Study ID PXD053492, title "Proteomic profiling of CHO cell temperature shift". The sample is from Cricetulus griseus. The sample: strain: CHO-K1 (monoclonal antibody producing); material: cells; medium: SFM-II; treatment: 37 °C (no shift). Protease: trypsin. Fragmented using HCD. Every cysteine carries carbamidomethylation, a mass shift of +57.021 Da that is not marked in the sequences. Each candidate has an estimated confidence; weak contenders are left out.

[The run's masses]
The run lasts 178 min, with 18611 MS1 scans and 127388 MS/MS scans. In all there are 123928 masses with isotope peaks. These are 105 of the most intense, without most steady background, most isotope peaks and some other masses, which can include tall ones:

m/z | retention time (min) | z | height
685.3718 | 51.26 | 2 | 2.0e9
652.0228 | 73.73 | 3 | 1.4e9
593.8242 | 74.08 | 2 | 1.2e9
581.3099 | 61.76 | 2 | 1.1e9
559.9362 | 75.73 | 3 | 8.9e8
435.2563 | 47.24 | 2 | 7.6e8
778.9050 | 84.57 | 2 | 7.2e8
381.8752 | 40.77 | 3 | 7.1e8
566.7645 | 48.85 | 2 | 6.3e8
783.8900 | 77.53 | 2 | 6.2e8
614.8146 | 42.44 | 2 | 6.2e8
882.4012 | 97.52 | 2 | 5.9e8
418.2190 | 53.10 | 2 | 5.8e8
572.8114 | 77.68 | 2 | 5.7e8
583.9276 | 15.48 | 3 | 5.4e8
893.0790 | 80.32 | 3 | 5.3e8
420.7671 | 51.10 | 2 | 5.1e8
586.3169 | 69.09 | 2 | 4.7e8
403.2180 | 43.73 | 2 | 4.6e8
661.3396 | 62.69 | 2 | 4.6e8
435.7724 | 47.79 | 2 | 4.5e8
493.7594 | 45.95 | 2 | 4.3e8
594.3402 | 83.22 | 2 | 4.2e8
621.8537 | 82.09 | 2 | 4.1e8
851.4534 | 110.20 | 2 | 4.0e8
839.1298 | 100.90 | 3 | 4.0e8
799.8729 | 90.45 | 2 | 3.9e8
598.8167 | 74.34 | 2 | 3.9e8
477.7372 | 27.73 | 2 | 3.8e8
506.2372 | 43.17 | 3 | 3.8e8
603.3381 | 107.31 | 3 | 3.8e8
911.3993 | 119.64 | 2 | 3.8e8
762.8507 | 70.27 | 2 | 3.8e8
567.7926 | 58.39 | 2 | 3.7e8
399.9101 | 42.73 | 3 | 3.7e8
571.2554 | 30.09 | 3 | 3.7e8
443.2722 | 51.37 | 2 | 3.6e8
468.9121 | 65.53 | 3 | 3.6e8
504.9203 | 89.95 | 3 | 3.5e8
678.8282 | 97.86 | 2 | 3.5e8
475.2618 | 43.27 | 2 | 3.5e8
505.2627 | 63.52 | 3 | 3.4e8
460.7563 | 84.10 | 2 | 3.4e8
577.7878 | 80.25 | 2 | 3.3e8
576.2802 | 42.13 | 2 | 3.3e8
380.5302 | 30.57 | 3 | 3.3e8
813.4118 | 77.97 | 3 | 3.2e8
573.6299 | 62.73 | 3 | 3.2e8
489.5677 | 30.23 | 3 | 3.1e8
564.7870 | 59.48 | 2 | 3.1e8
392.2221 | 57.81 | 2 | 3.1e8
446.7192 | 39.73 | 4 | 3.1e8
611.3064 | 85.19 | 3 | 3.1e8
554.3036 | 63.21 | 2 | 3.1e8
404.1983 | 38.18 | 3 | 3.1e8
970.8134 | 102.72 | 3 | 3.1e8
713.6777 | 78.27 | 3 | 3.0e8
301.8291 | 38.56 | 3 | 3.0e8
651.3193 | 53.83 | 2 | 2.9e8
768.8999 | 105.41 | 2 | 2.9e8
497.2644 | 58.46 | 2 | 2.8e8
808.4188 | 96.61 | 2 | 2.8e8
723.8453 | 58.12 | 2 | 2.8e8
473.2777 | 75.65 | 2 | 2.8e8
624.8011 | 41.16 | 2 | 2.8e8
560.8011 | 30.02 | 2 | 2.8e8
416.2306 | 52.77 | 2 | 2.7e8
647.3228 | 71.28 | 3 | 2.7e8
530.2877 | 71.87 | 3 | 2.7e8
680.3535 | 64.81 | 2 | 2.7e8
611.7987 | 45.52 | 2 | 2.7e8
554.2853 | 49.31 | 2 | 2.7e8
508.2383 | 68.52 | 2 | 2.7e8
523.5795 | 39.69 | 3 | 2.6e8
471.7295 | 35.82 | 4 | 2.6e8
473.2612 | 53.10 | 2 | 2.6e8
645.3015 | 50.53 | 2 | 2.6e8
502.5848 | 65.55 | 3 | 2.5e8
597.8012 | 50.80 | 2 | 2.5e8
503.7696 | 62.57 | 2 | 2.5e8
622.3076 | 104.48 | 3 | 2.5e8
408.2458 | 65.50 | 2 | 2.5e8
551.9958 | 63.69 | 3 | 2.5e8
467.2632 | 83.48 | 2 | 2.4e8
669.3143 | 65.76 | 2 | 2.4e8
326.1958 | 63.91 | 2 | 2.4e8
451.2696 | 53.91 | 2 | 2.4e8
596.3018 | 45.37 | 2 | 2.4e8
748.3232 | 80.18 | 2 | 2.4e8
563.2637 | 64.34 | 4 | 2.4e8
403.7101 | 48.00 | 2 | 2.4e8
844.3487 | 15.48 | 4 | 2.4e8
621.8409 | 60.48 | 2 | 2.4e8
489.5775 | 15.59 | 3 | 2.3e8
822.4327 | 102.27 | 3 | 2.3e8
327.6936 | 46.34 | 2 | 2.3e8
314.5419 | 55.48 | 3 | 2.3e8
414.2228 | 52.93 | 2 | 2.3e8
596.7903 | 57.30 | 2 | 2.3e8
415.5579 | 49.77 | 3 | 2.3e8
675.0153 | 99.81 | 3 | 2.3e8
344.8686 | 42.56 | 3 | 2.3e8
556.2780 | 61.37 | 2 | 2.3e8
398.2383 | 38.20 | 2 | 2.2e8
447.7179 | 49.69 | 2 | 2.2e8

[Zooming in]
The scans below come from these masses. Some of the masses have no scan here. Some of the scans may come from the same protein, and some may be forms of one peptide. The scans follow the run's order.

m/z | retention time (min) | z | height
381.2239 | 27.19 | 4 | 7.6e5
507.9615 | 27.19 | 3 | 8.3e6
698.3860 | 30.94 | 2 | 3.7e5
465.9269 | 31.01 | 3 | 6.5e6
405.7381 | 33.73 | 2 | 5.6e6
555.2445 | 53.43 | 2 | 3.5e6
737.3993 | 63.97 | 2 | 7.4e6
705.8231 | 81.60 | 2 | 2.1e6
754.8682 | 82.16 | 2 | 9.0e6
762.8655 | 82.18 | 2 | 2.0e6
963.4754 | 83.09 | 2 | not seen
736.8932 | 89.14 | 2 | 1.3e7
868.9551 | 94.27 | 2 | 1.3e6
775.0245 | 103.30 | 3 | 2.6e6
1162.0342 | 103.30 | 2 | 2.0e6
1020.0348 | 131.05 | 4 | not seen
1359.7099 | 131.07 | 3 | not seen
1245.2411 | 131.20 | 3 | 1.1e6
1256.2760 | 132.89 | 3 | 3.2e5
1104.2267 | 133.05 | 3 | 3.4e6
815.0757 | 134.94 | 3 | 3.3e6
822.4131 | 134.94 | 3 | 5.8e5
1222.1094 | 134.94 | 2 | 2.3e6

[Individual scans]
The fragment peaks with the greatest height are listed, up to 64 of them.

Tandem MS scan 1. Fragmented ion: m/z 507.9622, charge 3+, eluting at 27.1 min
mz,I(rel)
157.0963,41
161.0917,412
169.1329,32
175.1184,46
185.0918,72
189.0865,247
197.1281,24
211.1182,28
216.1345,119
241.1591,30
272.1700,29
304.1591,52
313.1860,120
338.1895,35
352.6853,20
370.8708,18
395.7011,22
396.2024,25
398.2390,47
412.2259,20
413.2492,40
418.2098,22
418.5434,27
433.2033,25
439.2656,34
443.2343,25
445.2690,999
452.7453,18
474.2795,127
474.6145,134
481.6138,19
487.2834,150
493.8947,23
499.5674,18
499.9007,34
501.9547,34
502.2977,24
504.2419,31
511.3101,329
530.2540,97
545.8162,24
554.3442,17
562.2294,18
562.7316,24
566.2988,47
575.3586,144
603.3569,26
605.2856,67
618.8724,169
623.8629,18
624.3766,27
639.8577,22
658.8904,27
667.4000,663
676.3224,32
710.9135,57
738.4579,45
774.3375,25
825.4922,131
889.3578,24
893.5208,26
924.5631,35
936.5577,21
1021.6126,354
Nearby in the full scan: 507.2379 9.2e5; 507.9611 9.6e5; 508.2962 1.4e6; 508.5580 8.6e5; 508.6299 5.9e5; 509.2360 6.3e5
Peak annotations:
y4	398.2390
y5 +R	554.3442
y7 +AL	738.4579
y8 +S	825.4922
y8²⁺	413.2492
y9 +V	924.5631
y10 +P	1021.6126
y10²⁺	511.3101
y11²⁺ +K	575.3586
y12²⁺ +S	618.8724
y13²⁺ +P	667.4000
y13³⁺	445.2690
y14²⁺ +S	710.9135
y14³⁺	474.2795
b2 +TS	189.0865
b13²⁺	639.8577
y13-NH3²⁺	658.8904
a2	161.0917
precursor-H2O³⁺	501.9547
int. SP-CO	157.0963
int. PV-CO	169.1329
int. SP	185.0918
int. PV	197.1281
int. SK	216.1345
int. PSK	313.1860
int. PVSALR	624.3766
y14³⁺ M+1	474.6145
Ranked matches:
* TSPSKPVSALRPGPK: almost certain
From: Microtubule-associated protein (Map4, A0A8C2LVF8)
Likely co-fragmented peptide: ARPSPGHSLPHDEDPEER, 4+, precursor 507.24. Ions: y1 175.1184, y2 304.1591, b4 412.2259, y3 433.2033, y4 530.2540, b6 566.2988

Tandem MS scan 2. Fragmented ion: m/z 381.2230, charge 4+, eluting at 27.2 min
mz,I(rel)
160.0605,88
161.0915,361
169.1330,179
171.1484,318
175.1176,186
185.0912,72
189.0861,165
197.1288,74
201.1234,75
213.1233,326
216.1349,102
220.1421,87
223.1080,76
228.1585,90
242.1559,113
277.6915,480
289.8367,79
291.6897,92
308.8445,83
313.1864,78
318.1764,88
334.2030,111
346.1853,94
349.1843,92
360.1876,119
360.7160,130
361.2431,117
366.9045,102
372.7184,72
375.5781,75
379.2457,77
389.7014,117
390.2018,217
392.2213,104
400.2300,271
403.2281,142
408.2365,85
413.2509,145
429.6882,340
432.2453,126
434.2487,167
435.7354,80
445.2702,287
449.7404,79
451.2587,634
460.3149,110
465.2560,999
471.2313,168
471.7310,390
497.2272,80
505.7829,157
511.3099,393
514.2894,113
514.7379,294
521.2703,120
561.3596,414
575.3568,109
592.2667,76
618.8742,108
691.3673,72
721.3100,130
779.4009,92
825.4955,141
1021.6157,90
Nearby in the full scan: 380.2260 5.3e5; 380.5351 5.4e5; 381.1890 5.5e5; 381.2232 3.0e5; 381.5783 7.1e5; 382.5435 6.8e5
Same neutral mass as scan 1, at another charge and at about the same time. Recurring here: that scan's b2, y8, y8²⁺, y10, y10²⁺, y11²⁺, y12²⁺ and y13³⁺.
Peak annotations:
y8	825.4955
y8²⁺	413.2509
y10 +PV	1021.6157
y10²⁺	511.3099
y11²⁺ +K	575.3568
y12²⁺ +S	618.8742
y13³⁺ +P	445.2702
y13⁴⁺	334.2030
b2 +TS	189.0861
a2	161.0915
Ranked matches:
* TSPSKPVSALRPGPK: highly likely
From: Microtubule-associated protein (Map4, A0A8C2LVF8)

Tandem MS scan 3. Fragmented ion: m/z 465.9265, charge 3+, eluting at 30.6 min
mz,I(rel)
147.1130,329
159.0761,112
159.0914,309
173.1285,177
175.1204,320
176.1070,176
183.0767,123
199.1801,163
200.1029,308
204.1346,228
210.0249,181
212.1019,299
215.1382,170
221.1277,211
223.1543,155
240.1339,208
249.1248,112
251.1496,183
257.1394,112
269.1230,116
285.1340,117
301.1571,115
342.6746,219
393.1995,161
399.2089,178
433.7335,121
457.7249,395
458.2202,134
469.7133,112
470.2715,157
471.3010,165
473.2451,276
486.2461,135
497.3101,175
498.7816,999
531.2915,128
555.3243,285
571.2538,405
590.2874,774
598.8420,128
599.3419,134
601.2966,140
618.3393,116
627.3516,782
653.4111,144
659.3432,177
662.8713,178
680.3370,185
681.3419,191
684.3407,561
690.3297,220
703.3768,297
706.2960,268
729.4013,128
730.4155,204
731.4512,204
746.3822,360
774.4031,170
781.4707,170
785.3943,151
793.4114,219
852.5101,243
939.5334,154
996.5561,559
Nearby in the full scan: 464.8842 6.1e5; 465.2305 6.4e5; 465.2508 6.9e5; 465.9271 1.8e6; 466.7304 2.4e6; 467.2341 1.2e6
Peak annotations:
y1 +K	147.1130
y2 +G	204.1346
y5 +PPV	497.3101
y6 +R	653.4111
y7 +Q	781.4707
y8 +A	852.5101
y9 +S	939.5334
y9²⁺	470.2715
y10 +G	996.5561
y10²⁺	498.7816
y11²⁺ +I	555.3243
y12²⁺ +S	598.8420
y13²⁺ +G	627.3516
y14²⁺ +A	662.8713
b3 +AAG	200.1029
y13-H2O²⁺	618.3393
b4-H2O	269.1230
y12²⁺ M+1	599.3419
Ranked matches:
* AAGSIGSAQRPPVGK: almost certain
From: Microtubule-associated protein (Map4, A0A8C2LVF8)

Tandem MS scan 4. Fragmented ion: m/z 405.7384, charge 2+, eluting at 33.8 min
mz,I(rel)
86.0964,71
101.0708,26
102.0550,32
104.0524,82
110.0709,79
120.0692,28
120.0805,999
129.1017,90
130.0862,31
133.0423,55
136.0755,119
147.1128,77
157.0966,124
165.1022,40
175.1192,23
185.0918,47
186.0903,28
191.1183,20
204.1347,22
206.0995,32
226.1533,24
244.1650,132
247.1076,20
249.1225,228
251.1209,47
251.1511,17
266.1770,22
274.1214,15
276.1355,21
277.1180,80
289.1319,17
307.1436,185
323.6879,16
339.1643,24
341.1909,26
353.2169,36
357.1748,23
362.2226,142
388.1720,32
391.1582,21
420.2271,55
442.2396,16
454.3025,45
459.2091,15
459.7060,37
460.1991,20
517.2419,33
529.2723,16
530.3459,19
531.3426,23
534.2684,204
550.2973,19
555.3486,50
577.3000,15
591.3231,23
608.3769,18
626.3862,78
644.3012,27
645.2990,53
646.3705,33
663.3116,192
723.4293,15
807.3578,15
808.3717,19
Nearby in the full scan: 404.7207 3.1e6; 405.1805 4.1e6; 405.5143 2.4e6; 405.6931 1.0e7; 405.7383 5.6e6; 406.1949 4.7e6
Peak annotations:
y1 +K	147.1128
y2 +P	244.1650
y4 +PL	454.3025
y5 +T	555.3486
y6 +A	626.3862
y7²⁺ +P	362.2226
b2 +SP	185.0918
b4 +AT	357.1748
y1-H2O	129.1017
y1-NH3	130.0862
y2-H2O	226.1533
y6-H2O	608.3769
y7-H2O²⁺	353.2169
b4-H2O	339.1643
a2	157.0966
Imm-L/I	86.0964
Ranked matches:
* SPATPLPK: almost certain
From: Microtubule-associated protein (Map4, A0A8C2LVF8)

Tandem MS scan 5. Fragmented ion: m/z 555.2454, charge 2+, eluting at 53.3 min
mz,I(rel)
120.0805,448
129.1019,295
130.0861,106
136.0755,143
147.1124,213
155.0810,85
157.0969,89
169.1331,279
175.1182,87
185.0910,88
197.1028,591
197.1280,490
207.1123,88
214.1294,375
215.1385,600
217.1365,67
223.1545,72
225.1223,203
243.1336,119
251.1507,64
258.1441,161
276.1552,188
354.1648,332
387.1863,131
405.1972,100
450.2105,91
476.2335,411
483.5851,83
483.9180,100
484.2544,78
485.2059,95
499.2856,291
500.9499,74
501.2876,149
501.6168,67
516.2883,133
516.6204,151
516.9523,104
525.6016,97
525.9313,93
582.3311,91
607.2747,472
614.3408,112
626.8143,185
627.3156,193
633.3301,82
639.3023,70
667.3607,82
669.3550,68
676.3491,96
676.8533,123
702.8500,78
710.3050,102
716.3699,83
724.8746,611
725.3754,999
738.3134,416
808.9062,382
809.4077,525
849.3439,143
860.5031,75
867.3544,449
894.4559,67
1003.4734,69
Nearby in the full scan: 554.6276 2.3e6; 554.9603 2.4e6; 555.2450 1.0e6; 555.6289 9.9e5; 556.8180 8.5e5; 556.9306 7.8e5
Peak annotations:
y1 +K	147.1124
y2 +E	276.1552
y3 +E	405.1972
y4 +A	476.2335
y5 +M	607.2747
y6 +M	738.3134
y7 +E	867.3544
b2 +EL	243.1336
y1-H2O	129.1019
y1-NH3	130.0861
y2-H2O	258.1441
y3-H2O	387.1863
y7-H2O	849.3439
b2-H2O	225.1223
b3-H2O	354.1648
b4-H2O	485.2059
a2	215.1385
Ranked matches:
* ELEMMAEEK: almost certain
From: Microtubule-associated protein (Map4, A0A8C2LVF8)

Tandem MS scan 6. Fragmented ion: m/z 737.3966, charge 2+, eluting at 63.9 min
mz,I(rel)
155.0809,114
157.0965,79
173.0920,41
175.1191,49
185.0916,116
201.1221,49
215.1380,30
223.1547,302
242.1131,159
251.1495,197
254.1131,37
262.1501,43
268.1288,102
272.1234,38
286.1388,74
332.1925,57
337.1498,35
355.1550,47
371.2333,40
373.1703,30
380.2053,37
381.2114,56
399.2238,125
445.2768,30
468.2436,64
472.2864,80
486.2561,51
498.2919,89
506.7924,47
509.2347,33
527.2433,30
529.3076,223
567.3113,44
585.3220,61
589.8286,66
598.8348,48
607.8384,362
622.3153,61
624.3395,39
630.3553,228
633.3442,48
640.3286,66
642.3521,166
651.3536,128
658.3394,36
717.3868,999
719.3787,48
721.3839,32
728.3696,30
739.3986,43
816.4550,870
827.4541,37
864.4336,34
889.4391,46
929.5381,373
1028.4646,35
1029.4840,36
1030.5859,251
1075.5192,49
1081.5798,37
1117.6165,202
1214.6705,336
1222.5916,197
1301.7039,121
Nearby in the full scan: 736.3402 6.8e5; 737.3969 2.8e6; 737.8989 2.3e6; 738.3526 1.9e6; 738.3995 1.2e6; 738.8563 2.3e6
Peak annotations:
y1 +R	175.1191
y2 +S	262.1501
y4 +PI	472.2864
y5 +G	529.3076
y6 +T	630.3553
y7 +S	717.3868
y8 +V	816.4550
y9 +L	929.5381
y10 +T	1030.5859
y11 +S	1117.6165
y12 +P	1214.6705
y12²⁺	607.8384
y13 +S	1301.7039
y13²⁺	651.3536
b2 +AT	173.0920
b7	658.3394
y10-H2O²⁺	506.7924
y12-H2O²⁺	598.8348
y13-H2O²⁺	642.3521
b2-H2O	155.0809
b3-H2O	242.1131
b6-H2O	527.2433
b7-H2O	640.3286
b8-H2O	739.3986
int. SP-CO	157.0965
int. SP	185.0916
int. IS	201.1221
int. TL	215.1380
int. SPS-H2O	254.1131
int. TSP-H2O	268.1288
int. SPS	272.1234
int. TSP	286.1388
int. TSPS	373.1703
int. PSTL	399.2238
int. PSTLV	498.2919
int. PSTLVS	585.3220
Ranked matches:
* ATSPSTLVSTGPISR: almost certain
From: Microtubule-associated protein (Map4, A0A8C2LVF8)
Likely co-fragmented peptide: HIFGESDELIGQK, 2+, precursor 736.87. Ions: b2 251.1495, y3 332.1925, y4 445.2768, b9 1028.4646, y10 1075.5192, y11 1222.5916

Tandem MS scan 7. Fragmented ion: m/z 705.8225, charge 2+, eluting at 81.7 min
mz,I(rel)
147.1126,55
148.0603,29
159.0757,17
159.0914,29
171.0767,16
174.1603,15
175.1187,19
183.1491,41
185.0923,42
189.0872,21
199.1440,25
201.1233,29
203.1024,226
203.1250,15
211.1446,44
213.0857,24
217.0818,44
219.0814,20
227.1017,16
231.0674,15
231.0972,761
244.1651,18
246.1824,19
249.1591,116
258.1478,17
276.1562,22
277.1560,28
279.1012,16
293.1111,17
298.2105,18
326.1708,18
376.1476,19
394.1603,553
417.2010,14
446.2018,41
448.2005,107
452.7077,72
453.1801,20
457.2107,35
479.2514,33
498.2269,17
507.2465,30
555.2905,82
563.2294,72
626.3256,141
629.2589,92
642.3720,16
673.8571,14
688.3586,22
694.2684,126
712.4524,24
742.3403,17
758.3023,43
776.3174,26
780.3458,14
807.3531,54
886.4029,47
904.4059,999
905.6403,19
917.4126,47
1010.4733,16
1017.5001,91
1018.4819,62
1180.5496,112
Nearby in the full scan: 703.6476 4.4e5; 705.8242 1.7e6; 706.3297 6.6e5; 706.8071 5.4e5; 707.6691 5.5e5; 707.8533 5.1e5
Peak annotations:
y1 +K	147.1126
y2 +E	276.1562
y4 +GD	448.2005
y5 +D	563.2294
y6 +M	694.2684
y7 +L	807.3531
y8 +P	904.4059
y8²⁺	452.7077
y9 +I	1017.5001
y10 +Y	1180.5496
b2 +TE	231.0972
b3 +Y	394.1603
b4 +I	507.2465
y2-H2O	258.1478
y8-H2O	886.4029
b2-H2O	213.0857
b3-H2O	376.1476
a2	203.1024
a4	479.2514
int. IP-CO	183.1491
int. IP	211.1446
int. YI-CO	249.1591
int. YI	277.1560
int. EY	293.1111
int. PLMD	457.2107
int. PLMDGD	629.2589
Ranked matches:
* TEYIPLMDGDEK: almost certain
From: Microtubule-associated protein (Map4, A0A8C2LVF8)

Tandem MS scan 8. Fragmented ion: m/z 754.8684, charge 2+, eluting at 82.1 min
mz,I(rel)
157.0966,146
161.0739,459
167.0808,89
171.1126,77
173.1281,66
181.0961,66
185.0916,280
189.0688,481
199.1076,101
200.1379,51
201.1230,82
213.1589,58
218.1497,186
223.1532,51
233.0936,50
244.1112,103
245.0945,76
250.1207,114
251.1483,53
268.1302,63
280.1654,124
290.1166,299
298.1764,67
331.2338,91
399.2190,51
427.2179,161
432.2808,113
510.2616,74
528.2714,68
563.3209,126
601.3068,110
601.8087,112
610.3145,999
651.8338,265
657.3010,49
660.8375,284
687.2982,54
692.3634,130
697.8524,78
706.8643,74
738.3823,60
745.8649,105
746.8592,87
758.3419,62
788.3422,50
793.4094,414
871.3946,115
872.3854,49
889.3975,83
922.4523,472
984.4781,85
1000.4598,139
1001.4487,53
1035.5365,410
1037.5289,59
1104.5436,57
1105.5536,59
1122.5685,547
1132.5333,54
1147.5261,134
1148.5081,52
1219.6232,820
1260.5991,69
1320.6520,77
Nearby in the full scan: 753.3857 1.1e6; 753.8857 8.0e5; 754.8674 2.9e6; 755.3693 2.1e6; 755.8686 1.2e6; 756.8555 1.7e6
Peak annotations:
y2 +AK	218.1497
y3 +L	331.2338
y4 +T	432.2808
y5 +M	563.3209
y6 +E	692.3634
y7 +T	793.4094
y8 +E	922.4523
y9 +L	1035.5365
y10 +S	1122.5685
y11 +P	1219.6232
y11²⁺	610.3145
y12²⁺ +T	660.8375
b2 +GM	189.0688
b3 +T	290.1166
y2-H2O	200.1379
y2-NH3	201.1230
y11-H2O²⁺	601.3068
y12-H2O²⁺	651.8338
a2	161.0739
precursor-H2O²⁺	745.8649
int. PS-CO	157.0966
int. PS-H2O	167.0808
int. TP-CO	171.1126
int. TP-H2O	181.0961
int. PS	185.0916
int. TP	199.1076
int. MT	233.0936
int. PSL-H2O	280.1654
int. PSL	298.1764
int. PSLE	427.2179
y11-H2O²⁺ M+1	601.8087
Ranked matches:
* GMTPSLETEMTLAK: almost certain
From: Microtubule-associated protein (Map4, A0A8C2LVF8)

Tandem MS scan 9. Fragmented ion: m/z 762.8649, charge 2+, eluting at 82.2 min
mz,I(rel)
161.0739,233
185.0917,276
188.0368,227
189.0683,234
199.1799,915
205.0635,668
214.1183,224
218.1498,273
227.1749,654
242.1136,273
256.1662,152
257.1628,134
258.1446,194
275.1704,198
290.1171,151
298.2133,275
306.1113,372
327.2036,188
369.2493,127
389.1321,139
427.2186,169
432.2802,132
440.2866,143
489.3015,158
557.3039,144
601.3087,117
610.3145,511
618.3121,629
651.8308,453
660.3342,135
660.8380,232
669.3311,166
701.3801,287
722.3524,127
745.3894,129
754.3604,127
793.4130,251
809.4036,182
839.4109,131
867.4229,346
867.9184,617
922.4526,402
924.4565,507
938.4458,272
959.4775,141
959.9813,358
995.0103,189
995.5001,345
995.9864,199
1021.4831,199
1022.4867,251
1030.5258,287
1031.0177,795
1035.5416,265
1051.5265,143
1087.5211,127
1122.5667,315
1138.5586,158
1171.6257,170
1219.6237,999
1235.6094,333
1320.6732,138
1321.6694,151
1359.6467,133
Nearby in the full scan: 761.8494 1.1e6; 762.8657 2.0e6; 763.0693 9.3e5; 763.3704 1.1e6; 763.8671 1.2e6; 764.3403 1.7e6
Against scan 8, this peptide measures about 15.99 Da heavier. The peaks in common include that scan's y4, y7, y8, y9, y10, y11, y11²⁺ and y12²⁺. Shifted by that mass: that scan's b2 to 205.0635, b3 to 306.1113.
Peak annotations:
y2 +AK	218.1498
y4 +TL	432.2802
y7 +TEM	793.4130
y8 +E	922.4526
y9 +L	1035.5416
y10 +S	1122.5667
y11 +P	1219.6237
y11²⁺	610.3145
y12 +T	1320.6732
y12²⁺	660.8380
b2 +GM(ox)	205.0635
b3 +T	306.1113
y11-H2O²⁺	601.3087
y12-H2O²⁺	651.8308
b3-CH4SO	242.1136
precursor-NH3²⁺	754.3604
int. PSLE	427.2186
y12 M+1	1321.6694
Ranked matches:
* GM(ox)TPSLETEMTLAK: almost certain
From: Microtubule-associated protein (Map4, A0A8C2LVF8)
Likely co-fragmented peptide: LLAAALGYSERPDVEPDTLQK, 3+, precursor 762.73. Ions: b2 227.1749, y2 275.1704, b3 298.2133, b4 369.2493, b5 440.2866, y4 489.3015, y6 701.3801

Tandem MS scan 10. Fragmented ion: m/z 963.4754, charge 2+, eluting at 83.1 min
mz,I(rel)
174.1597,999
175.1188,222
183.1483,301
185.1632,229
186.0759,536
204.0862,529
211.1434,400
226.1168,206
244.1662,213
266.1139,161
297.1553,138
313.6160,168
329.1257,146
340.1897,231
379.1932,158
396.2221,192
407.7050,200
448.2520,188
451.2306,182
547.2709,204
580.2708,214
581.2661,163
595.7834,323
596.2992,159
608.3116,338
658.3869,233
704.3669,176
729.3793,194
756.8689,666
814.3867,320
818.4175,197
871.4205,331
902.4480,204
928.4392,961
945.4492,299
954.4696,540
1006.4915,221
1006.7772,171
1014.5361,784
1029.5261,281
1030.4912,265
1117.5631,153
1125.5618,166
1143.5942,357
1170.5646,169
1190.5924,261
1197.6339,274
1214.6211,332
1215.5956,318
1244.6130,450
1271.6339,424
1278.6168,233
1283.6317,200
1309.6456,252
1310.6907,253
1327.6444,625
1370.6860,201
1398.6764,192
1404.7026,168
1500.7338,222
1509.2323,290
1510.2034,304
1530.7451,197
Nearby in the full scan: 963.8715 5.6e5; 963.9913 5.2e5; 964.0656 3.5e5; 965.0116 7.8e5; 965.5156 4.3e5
Peak annotations:
y1 +R	175.1188
y6	658.3869
y7 +C	818.4175
y9 +PV	1014.5361
y10 +E	1143.5942
y11 +Q	1271.6339
y12 +V	1370.6860
y13 +C	1530.7451
b4	396.2221
y10-H2O	1125.5618
y13-H2O²⁺	756.8689
b3-NH3	266.1139
b4-NH3	379.1932
precursor-H2O²⁺	954.4696
Ranked matches:
* QGPLCVQEPVCPVSSLR: almost certain
From: PH and SEC7 domain-containing protein 3 isoform X1 (Psd3, A0A9J7EYG3)

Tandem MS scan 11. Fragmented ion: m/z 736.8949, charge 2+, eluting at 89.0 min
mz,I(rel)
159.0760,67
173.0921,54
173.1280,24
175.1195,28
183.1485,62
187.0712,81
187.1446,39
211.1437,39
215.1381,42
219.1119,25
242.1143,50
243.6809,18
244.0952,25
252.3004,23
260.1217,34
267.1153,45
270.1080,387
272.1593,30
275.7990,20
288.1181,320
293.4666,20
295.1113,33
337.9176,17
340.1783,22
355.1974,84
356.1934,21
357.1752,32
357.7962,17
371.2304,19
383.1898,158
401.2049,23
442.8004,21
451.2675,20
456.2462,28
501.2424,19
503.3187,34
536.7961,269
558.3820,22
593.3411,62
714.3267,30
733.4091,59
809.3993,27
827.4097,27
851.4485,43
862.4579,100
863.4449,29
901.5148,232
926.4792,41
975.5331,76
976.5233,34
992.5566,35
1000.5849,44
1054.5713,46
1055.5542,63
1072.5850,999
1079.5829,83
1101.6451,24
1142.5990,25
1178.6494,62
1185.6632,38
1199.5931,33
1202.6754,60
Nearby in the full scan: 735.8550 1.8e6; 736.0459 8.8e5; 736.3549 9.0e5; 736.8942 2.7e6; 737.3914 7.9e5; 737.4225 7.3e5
Peak annotations:
y5	503.3187
y7 +TE	733.4091
y8 +E	862.4579
y9 +L	975.5331
y10 +P	1072.5850
y10²⁺	536.7961
y11 +L	1185.6632
y11²⁺	593.3411
b2 +DA	187.0712
b3 +T	288.1181
b4 +L	401.2049
y10-H2O	1054.5713
y10-NH3	1055.5542
b3-H2O	270.1080
b4-H2O	383.1898
a2	159.0760
a3	260.1217
int. AT	173.0921
int. LP-CO	183.1485
int. TL-CO	187.1446
int. LP	211.1437
int. TL	215.1381
Ranked matches:
* DATLPLETEGSLVK: almost certain
From: Microtubule-associated protein (Map4, A0A8C2LVF8)

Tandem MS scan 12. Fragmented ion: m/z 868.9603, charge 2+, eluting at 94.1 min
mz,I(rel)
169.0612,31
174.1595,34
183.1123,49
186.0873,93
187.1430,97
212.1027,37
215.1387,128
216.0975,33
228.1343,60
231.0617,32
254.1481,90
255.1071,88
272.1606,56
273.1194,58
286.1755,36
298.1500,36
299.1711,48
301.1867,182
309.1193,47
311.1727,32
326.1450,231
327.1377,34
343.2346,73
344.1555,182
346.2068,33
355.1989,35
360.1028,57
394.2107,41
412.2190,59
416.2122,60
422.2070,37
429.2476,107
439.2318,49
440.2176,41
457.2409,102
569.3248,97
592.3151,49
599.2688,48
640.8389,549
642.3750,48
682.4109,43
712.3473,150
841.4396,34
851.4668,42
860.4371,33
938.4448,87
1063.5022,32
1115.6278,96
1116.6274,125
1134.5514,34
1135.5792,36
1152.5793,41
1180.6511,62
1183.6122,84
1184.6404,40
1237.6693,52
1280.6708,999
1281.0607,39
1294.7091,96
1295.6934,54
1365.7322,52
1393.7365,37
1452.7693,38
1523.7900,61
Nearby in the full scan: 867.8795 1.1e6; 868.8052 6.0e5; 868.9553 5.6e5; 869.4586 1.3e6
Peak annotations:
y3 +PVK	343.2346
y5 +PE	569.3248
y6 +L	682.4109
y10	1183.6122
y10²⁺	592.3151
y11 +P	1280.6708
y11²⁺	640.8389
y12 +I	1393.7365
b2 +GQ	186.0873
b3 +S	273.1194
b4 +A	344.1555
b5 +I	457.2409
b2-NH3	169.0612
b3-H2O	255.1071
b4-H2O	326.1450
b5-H2O	439.2318
b5-NH3	440.2176
a5	429.2476
precursor-NH3²⁺	860.4371
int. QS	216.0975
int. SAI-H2O	254.1481
int. SAI	272.1606
int. PPCMI	599.2688
int. PPCMIL	712.3473
Ranked matches:
* GQSAIPPCMILPEPVK: highly likely
From: Microtubule-associated protein (Map4, A0A8C2LVF8)

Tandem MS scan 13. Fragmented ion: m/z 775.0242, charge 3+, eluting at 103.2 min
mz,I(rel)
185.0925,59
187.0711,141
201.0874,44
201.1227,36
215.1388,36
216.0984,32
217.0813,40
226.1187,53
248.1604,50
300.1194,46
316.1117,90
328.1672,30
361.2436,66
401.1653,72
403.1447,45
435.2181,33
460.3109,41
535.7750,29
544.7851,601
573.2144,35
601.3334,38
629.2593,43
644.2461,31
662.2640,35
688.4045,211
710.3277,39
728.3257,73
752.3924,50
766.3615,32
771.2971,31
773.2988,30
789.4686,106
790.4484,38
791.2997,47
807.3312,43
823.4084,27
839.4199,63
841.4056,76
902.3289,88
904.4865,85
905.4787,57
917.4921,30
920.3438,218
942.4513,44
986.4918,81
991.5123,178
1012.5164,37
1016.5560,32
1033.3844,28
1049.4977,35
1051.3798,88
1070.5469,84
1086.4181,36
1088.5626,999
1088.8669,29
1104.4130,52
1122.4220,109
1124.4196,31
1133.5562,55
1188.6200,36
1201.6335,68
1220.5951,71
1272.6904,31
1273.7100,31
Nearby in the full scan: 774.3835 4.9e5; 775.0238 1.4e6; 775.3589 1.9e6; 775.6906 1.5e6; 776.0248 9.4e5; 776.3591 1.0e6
Peak annotations:
y2 +TK	248.1604
y3 +L	361.2436
y4 +V	460.3109
y6 +PM	688.4045
y8 +DT	904.4865
y9 +S	991.5123
y10 +P	1088.5626
y10²⁺	544.7851
y11 +L	1201.6335
y11²⁺	601.3334
y12 +A	1272.6904
b2 +DA	187.0711
b3 +E	316.1117
b4 +S	403.1447
b7 +STA	662.2640
b8 +E	791.2997
b9 +E	920.3438
b10 +M	1051.3798
b11 +A	1122.4220
y10-H2O	1070.5469
y10-H2O²⁺	535.7750
b6-H2O	573.2144
b7-H2O	644.2461
b8-H2O	773.2988
b9-H2O	902.3289
b10-H2O	1033.3844
b11-H2O	1104.4130
int. PS	185.0925
int. AE	201.0874
int. LT	215.1388
int. ES	217.0813
int. PSD	300.1194
int. PMV	328.1672
int. PSDT	401.1653
int. PSDTPM	629.2593
Ranked matches:
* DAESSTAEEMALPSDTPMVLTK: almost certain
From: Microtubule-associated protein (Map4, A0A8C2LVF8)
Likely co-fragmented peptide: NSQSFFSGLFGGSSK, 2+, precursor 775.36. Ions: y5 435.2181, y8 752.3924, y9 839.4199, y10 986.4918, y11 1133.5562, y12 1220.5951

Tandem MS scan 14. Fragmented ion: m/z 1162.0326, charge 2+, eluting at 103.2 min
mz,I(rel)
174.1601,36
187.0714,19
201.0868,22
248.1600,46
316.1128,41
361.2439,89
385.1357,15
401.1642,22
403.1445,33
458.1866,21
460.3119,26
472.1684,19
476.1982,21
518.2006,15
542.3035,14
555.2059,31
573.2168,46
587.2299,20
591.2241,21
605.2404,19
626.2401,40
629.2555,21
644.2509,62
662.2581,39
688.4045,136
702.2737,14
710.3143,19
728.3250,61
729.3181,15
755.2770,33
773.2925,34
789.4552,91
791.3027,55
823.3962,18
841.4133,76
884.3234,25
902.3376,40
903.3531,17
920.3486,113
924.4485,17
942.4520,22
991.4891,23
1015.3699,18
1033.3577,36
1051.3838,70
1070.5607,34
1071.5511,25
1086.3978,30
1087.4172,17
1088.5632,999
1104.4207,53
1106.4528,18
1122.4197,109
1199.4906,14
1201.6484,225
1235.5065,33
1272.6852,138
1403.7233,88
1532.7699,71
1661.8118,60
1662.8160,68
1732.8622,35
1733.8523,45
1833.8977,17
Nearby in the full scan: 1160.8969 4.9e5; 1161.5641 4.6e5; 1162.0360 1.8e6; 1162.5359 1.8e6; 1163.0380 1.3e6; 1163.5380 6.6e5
The same neutral mass as scan 13, at another charge and at about the same time. Recurring here: that scan's b11, y2, y3, y4, y6, y10, y11 and y12.
Peak annotations:
y2 +TK	248.1600
y3 +L	361.2439
y4 +V	460.3119
y6 +PM	688.4045
y7 +T	789.4552
y10 +PSD	1088.5632
y11 +L	1201.6484
y12 +A	1272.6852
y13 +M	1403.7233
y14 +E	1532.7699
y15 +E	1661.8118
y17 +TA	1833.8977
b2 +DA	187.0714
b3 +E	316.1128
b4 +S	403.1445
b6 +ST	591.2241
b7 +A	662.2581
b8 +E	791.3027
b9 +E	920.3486
b10 +M	1051.3838
b11 +A	1122.4197
b12 +L	1235.5065
y10-H2O	1070.5607
b4-H2O	385.1357
b5-H2O	472.1684
b6-H2O	573.2168
b7-H2O	644.2509
b8-H2O	773.2925
b9-H2O	902.3376
b11-H2O	1104.4207
int. AE	201.0868
int. PSDT	401.1642
int. PMVLT	542.3035
int. PSDTPM	629.2555
y15 M+1	1662.8160
Ranked matches:
* DAESSTAEEMALPSDTPMVLTK: almost certain
From: Microtubule-associated protein (Map4, A0A8C2LVF8)

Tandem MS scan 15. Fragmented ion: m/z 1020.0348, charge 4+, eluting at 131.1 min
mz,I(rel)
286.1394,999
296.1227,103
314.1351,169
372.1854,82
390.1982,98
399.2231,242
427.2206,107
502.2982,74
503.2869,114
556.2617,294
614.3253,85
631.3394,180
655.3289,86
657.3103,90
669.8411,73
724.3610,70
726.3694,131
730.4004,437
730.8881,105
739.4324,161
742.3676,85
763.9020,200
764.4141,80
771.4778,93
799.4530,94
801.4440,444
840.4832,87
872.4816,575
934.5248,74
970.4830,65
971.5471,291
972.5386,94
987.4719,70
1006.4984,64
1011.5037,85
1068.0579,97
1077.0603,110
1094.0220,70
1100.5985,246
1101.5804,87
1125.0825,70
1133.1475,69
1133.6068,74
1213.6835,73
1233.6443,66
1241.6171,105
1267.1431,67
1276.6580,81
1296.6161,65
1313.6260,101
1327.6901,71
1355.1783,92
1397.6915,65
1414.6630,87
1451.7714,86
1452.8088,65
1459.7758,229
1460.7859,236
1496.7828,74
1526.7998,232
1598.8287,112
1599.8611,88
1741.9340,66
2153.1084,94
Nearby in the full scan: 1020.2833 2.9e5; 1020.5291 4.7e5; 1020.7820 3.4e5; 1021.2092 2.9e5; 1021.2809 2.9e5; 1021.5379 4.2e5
Peak annotations:
y3 +ENK	390.1982
y4 +I	503.2869
y5 +Q	631.3394
y6 +V	730.4004
y7 +A	801.4440
y8 +A	872.4816
y9 +V	971.5471
y10 +E	1100.5985
y11 +L	1213.6835
y14 +PSE	1526.7998
y14²⁺	763.9020
b3 +DAV	286.1394
b4 +L	399.2231
y3-H2O	372.1854
b24-H2O²⁺	1267.1431
int. PSE-H2O	296.1227
int. PSE	314.1351
int. LPSE	427.2206
int. PSELE	556.2617
int. PSELEV	655.3289
int. PSETEL	657.3103
Ranked matches:
* DAVLPSETELTLDNNVTPAKDITLPSELEVAAVQIENK: highly likely
From: Microtubule-associated protein (Map4, A0A8C2LVF8)
Likely co-fragmented peptide: KLDVTIEPSEEPLFPADELYGIVGANLK, 3+, precursor 1019.87. Ions: y5 502.2982, b7 799.4530, b11 1241.6171, y14 1459.7758, b14 1598.8287

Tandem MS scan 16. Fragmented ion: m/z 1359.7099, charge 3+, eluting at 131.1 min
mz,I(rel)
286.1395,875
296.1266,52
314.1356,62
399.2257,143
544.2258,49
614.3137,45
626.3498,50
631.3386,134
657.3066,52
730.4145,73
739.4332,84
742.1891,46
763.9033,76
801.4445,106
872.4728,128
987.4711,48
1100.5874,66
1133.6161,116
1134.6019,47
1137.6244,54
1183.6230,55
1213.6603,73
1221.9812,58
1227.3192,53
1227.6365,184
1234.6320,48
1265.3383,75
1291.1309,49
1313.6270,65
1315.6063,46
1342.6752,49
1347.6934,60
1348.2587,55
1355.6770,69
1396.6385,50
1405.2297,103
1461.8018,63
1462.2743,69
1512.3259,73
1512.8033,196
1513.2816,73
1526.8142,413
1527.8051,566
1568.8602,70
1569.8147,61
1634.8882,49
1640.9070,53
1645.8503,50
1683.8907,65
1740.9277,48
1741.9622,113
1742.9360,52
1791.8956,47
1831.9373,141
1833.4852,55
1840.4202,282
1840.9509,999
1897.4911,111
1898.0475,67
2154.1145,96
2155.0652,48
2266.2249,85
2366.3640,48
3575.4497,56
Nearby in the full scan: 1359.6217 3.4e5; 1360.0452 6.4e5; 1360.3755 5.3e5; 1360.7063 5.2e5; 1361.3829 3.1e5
The same neutral mass as scan 15, at another charge and at about the same time. The peaks in common include that scan's y5, y6, y7, y8, y10, y11, y14 and y14²⁺.
Peak annotations:
y5	631.3386
y6 +V	730.4145
y7 +A	801.4445
y8 +A	872.4728
y10 +EV	1100.5874
y11 +L	1213.6603
y14 +PSE	1526.8142
y14²⁺	763.9033
y16 +TL	1740.9277
y22²⁺	1183.6230
b3 +DAV	286.1395
b4 +L	399.2257
y5-NH3	614.3137
int. PSE	314.1356
int. PSETE	544.2258
int. PAKDIT	626.3498
int. PSETEL	657.3066
y14 M+1	1527.8051
Ranked matches:
* DAVLPSETELTLDNNVTPAKDITLPSELEVAAVQIENK: highly likely
From: Microtubule-associated protein (Map4, A0A8C2LVF8)

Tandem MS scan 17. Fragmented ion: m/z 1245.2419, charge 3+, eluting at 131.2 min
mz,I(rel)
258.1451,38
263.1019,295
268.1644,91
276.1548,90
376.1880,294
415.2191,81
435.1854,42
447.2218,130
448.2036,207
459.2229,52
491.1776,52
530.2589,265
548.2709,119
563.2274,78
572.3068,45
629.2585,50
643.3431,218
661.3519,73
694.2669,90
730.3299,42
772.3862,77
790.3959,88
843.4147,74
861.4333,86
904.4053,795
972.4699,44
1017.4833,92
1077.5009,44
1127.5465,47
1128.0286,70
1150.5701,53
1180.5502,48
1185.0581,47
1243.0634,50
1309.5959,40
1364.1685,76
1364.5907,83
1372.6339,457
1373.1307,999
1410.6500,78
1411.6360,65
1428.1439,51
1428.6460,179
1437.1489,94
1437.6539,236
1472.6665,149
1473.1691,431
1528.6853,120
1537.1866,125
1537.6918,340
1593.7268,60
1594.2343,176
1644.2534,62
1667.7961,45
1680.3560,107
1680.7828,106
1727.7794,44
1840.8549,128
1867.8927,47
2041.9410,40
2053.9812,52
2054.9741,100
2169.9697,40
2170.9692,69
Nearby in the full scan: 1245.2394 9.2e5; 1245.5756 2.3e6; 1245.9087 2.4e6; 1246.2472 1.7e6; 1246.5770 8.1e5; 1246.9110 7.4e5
Compared with scan 7, the neutral mass is about 2323.07 Da heavier. Recurring here: scan 7's y2, y4, y5, y6, y8, y9 and y10.
Peak annotations:
y2 +EK	276.1548
y4 +GD	448.2036
y5 +D	563.2274
y6 +M	694.2669
y8 +PL	904.4053
y9 +I	1017.4833
y10 +Y	1180.5502
y11 +E	1309.5959
y12 +T	1410.6500
y14 +EK	1667.7961
y16 +TV	1867.8927
y18 +GE	2053.9812
y20²⁺ +TV	1127.5465
y21²⁺ +D	1185.0581
y24²⁺ +PYD	1372.6339
y25²⁺ +E	1437.1489
y26²⁺ +A	1472.6665
y27²⁺ +E	1537.1866
y28²⁺ +L	1593.7268
y29²⁺ +T	1644.2534
b2 +DF	263.1019
b3 +I	376.1880
b4 +A	447.2218
b5 +T	548.2709
b6 +L	661.3519
b7 +E	790.3959
b8 +A	861.4333
b15	1680.7828
y2-H2O	258.1451
y25-H2O²⁺	1428.1439
y25-NH3²⁺	1428.6460
y27-NH3²⁺	1528.6853
y31-NH3²⁺	1727.7794
b5-H2O	530.2589
b6-H2O	643.3431
b7-H2O	772.3862
b8-H2O	843.4147
b9-H2O	972.4699
int. ATLE	415.2191
int. PYDD	491.1776
int. PLMDGD	629.2585
y24²⁺ M+1	1373.1307
y25²⁺ M+1	1437.6539
y26²⁺ M+1	1473.1691
y27²⁺ M+1	1537.6918
y28²⁺ M+1	1594.2343
y18 M+1	2054.9741
Ranked matches:
* DFIATLEAEPYDDTVGETVEKTEYIPLMDGDEK: almost certain
From: Microtubule-associated protein (Map4, A0A8C2LVF8)

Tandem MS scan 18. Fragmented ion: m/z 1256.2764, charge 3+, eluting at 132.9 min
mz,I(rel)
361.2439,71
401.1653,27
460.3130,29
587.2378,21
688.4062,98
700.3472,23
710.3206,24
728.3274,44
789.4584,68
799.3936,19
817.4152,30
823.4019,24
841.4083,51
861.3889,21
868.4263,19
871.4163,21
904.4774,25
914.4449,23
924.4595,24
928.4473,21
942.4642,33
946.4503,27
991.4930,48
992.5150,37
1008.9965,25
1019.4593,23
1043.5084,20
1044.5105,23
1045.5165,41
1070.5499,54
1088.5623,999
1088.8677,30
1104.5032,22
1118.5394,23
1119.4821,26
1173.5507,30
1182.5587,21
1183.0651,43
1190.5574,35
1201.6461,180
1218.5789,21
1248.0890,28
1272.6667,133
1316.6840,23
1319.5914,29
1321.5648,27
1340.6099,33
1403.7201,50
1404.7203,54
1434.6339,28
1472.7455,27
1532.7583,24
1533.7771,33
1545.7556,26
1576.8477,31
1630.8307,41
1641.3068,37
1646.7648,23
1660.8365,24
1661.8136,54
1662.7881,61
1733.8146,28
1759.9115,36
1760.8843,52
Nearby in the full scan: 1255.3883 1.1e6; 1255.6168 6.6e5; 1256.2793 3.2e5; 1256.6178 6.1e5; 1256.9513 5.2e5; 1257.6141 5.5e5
Compared with scan 13, the neutral mass is about 1443.76 Da heavier. Recurring here: that scan's y3, y4, y6, y8, y10, y11 and y12. Shifted by that mass: scan 13's b2 to 1630.8307 (b16 here).
Peak annotations:
y3 +LTK	361.2439
y4 +V	460.3130
y6 +PM	688.4062
y7 +T	789.4584
y8 +D	904.4774
y10 +PS	1088.5623
y11 +L	1201.6461
y12 +A	1272.6667
y13 +M	1403.7201
y14 +E	1532.7583
y15 +E	1661.8136
y21²⁺	1104.5032
b8	817.4152
b9 +E	946.4503
b10 +V	1045.5165
b13 +SLA	1316.6840
b16 +KDA	1630.8307
b23²⁺	1182.5587
b24²⁺ +M	1248.0890
y10-H2O	1070.5499
b8-H2O	799.3936
b9-H2O	928.4473
b20-H2O²⁺	1008.9965
b21-H2O²⁺	1044.5105
b23-H2O²⁺	1173.5507
int. PSDT	401.1653
b23²⁺ M+1	1183.0651
y13 M+1	1404.7203
Ranked matches:
* GMVSLSEIEVSLAKDAESSTAEEMALPSDTPMVLTK: almost certain
From: Microtubule-associated protein (Map4, A0A8C2LVF8)

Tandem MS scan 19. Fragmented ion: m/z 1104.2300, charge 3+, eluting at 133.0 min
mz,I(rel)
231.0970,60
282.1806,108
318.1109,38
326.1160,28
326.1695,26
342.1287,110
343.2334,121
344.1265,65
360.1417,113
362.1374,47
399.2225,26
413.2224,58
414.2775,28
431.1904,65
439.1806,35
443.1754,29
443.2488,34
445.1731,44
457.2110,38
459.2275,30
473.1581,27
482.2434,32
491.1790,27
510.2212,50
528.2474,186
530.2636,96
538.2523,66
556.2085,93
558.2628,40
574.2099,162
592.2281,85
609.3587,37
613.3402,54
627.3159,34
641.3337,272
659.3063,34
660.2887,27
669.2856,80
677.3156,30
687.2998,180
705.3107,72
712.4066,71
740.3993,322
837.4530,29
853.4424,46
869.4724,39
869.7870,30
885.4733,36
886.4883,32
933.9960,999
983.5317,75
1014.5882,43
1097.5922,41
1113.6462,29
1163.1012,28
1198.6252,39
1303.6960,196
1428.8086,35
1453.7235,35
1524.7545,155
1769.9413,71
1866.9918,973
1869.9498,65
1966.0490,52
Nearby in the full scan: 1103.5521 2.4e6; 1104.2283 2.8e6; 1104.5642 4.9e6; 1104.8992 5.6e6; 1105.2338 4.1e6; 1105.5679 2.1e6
Peak annotations:
y3 +PVK	343.2334
y4 +A	414.2775
y8	886.4883
y9 +K	1014.5882
y10 +V	1113.6462
y13 +MAL	1428.8086
y16 +PED	1769.9413
y16²⁺	885.4733
y17 +P	1866.9918
y17²⁺	933.9960
y18 +V	1966.0490
y18²⁺	983.5317
y20²⁺ +DL	1097.5922
y21²⁺ +M	1163.1012
y22²⁺ +A	1198.6252
y24²⁺ +PI	1303.6960
b2 +ET	231.0970
b3 +E	360.1417
b4 +M	491.1790
b5 +T	592.2281
b6 +L	705.3107
y8-NH3	869.4724
b3-H2O	342.1287
b5-H2O	574.2099
b6-H2O	687.2998
b28-NH3²⁺	1524.7545
a6	677.3156
int. PIA	282.1806
int. AMD	318.1109
int. TEM-H2O	344.1265
int. TEM	362.1374
int. PIAM	413.2224
int. PPED	439.1806
int. MDLV	459.2275
int. PIAMD	528.2474
int. PIAMDL	641.3337
Ranked matches:
* ETEMTLPIAMDLVPPEDMALVKETELAPVK: almost certain
From: Microtubule-associated protein (Map4, A0A8C2LVF8)

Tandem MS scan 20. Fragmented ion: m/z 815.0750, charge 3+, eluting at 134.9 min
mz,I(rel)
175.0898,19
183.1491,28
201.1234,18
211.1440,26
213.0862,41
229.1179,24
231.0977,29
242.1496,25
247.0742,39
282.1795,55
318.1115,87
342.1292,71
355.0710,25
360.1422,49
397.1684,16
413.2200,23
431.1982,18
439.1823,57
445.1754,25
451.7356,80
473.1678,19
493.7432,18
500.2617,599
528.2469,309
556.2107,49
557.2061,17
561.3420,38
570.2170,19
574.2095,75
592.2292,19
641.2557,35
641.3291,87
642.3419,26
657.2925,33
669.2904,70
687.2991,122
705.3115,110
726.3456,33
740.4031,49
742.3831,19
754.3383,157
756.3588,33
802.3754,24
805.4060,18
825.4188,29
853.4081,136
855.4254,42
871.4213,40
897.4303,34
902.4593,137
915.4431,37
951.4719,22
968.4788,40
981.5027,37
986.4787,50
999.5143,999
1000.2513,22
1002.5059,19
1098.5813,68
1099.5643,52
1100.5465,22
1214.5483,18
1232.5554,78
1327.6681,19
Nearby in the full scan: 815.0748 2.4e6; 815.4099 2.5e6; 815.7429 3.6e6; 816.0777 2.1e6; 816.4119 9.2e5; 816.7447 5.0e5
Against scan 19, this peptide measures about 867.46 Da lighter. Shared peaks include that scan's b2, b3, b5 and b6. Shifted by that mass, divided by the ion's charge: that scan's y13 to 561.3420 (y5 here), y16 to 902.4593 (y8 here), y16²⁺ to 451.7356 (y8²⁺ here), y17 to 999.5143 (y9 here), y17²⁺ to 500.2617 (y9²⁺ here).
Peak annotations:
y5	561.3420
y7 +ED	805.4060
y8 +P	902.4593
y8²⁺	451.7356
y9 +P	999.5143
y9²⁺	500.2617
y10 +V	1098.5813
b2 +ET	231.0977
b3 +E	360.1422
b5 +MT	592.2292
b6 +L	705.3115
b7 +P	802.3754
b8 +I	915.4431
b9 +A	986.4787
b11 +MD	1232.5554
y9-H2O	981.5027
b2-H2O	213.0862
b3-H2O	342.1292
b4-H2O	473.1678
b5-H2O	574.2095
b6-H2O	687.2991
b8-H2O	897.4303
b9-H2O	968.4788
b11-H2O	1214.5483
int. LP-CO	183.1491
int. DL-CO	201.1234
int. LP	211.1440
int. DL	229.1179
int. MD	247.0742
int. PIA	282.1795
int. AMD	318.1115
int. PIAM	413.2200
int. IAMD	431.1982
int. PPED	439.1823
int. PIAMD	528.2469
int. PPEDMA	641.2557
int. PIAMDL	641.3291
int. PEDMAL	657.2925
Ranked matches:
* ETEMTLPIAMDLVPPEDMALVK: almost certain
From: Microtubule-associated protein (Map4, A0A8C2LVF8)

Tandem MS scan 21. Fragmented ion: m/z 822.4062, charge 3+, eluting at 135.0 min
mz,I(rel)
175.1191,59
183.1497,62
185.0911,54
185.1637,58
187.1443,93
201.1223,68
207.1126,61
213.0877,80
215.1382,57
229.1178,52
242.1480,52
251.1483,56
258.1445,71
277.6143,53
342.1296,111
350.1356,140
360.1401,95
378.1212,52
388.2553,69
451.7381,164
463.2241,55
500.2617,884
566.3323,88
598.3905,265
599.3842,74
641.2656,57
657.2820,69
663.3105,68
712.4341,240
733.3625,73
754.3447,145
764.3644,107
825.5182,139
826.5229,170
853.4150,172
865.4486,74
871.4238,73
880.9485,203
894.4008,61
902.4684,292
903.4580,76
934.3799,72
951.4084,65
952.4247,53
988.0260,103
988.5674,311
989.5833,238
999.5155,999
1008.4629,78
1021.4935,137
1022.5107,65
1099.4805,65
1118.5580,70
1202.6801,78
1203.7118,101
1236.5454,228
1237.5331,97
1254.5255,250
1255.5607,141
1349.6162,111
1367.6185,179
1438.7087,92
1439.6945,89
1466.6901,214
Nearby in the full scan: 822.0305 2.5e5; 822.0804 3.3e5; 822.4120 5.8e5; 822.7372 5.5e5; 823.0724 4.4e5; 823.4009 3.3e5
Peak annotations:
y8	902.4684
y8²⁺	451.7381
y9 +P	999.5155
y9²⁺	500.2617
y16²⁺	880.9485
y18²⁺ +TL	988.0260
b3 +ETE	360.1401
b11	1254.5255
b12 +L	1367.6185
b13 +V	1466.6901
b2-H2O	213.0877
b3-H2O	342.1296
b12-H2O	1349.6162
int. TL-CO	187.1443
int. TL	215.1382
int. PIAMD(na)L	663.3105
Ranked matches:
* ETEMTLPIAMDLVPPEDMALVK, carrying a sodium ion in place of a proton (+21.982 Da) at an undetermined site: about even
From: Microtubule-associated protein (Map4, A0A8C2LVF8), if the peptide is right

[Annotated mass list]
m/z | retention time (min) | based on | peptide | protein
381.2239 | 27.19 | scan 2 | TSPSKPVSALRPGPK | Map4
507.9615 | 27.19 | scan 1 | TSPSKPVSALRPGPK | Map4
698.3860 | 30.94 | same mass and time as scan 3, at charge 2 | AAGSIGSAQRPPVGK | Map4
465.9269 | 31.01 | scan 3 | AAGSIGSAQRPPVGK | Map4
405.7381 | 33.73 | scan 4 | SPATPLPK | Map4
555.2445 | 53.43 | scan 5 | ELEMMAEEK | Map4
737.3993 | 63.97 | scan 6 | ATSPSTLVSTGPISR | Map4
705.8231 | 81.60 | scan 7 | TEYIPLMDGDEK | Map4
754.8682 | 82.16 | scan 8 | GMTPSLETEMTLAK | Map4
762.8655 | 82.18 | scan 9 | GM(ox)TPSLETEMTLAK | Map4
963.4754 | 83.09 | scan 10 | QGPLCVQEPVCPVSSLR | Psd3
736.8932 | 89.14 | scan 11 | DATLPLETEGSLVK | Map4
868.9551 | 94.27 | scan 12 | GQSAIPPCMILPEPVK | Map4
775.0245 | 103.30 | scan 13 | DAESSTAEEMALPSDTPMVLTK | Map4
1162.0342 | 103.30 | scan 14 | DAESSTAEEMALPSDTPMVLTK | Map4
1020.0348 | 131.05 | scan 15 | DAVLPSETELTLDNNVTPAKDITLPSELEVAAVQIENK | Map4
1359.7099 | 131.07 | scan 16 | DAVLPSETELTLDNNVTPAKDITLPSELEVAAVQIENK | Map4
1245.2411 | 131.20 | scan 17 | DFIATLEAEPYDDTVGETVEKTEYIPLMDGDEK | Map4
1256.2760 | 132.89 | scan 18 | GMVSLSEIEVSLAKDAESSTAEEMALPSDTPMVLTK | Map4
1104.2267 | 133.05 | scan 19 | ETEMTLPIAMDLVPPEDMALVKETELAPVK | Map4
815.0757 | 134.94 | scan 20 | ETEMTLPIAMDLVPPEDMALVK | Map4
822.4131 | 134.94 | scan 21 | ETEMTLPIAMDLVPPEDMALVK with a sodium ion in place of a proton (+21.982 Da); the site is not settled (only a guess) | Map4, if the peptide is right
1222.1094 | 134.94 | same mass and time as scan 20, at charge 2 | ETEMTLPIAMDLVPPEDMALVK | Map4

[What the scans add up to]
- Scans 1, 2, 3, 4, 5, 6, 7, 8, 9, 11, 12, 13, 14, 15, 16, 17, 18, 19 and 20: 15 peptides of Microtubule-associated protein (Map4, A0A8C2LVF8). These scans cover residues 24-56, 240-248, 355-448, 520-557, 579-594, 749-763, 771-793 and 938-952 of its 1112 residues. Scan 21 may belong here too.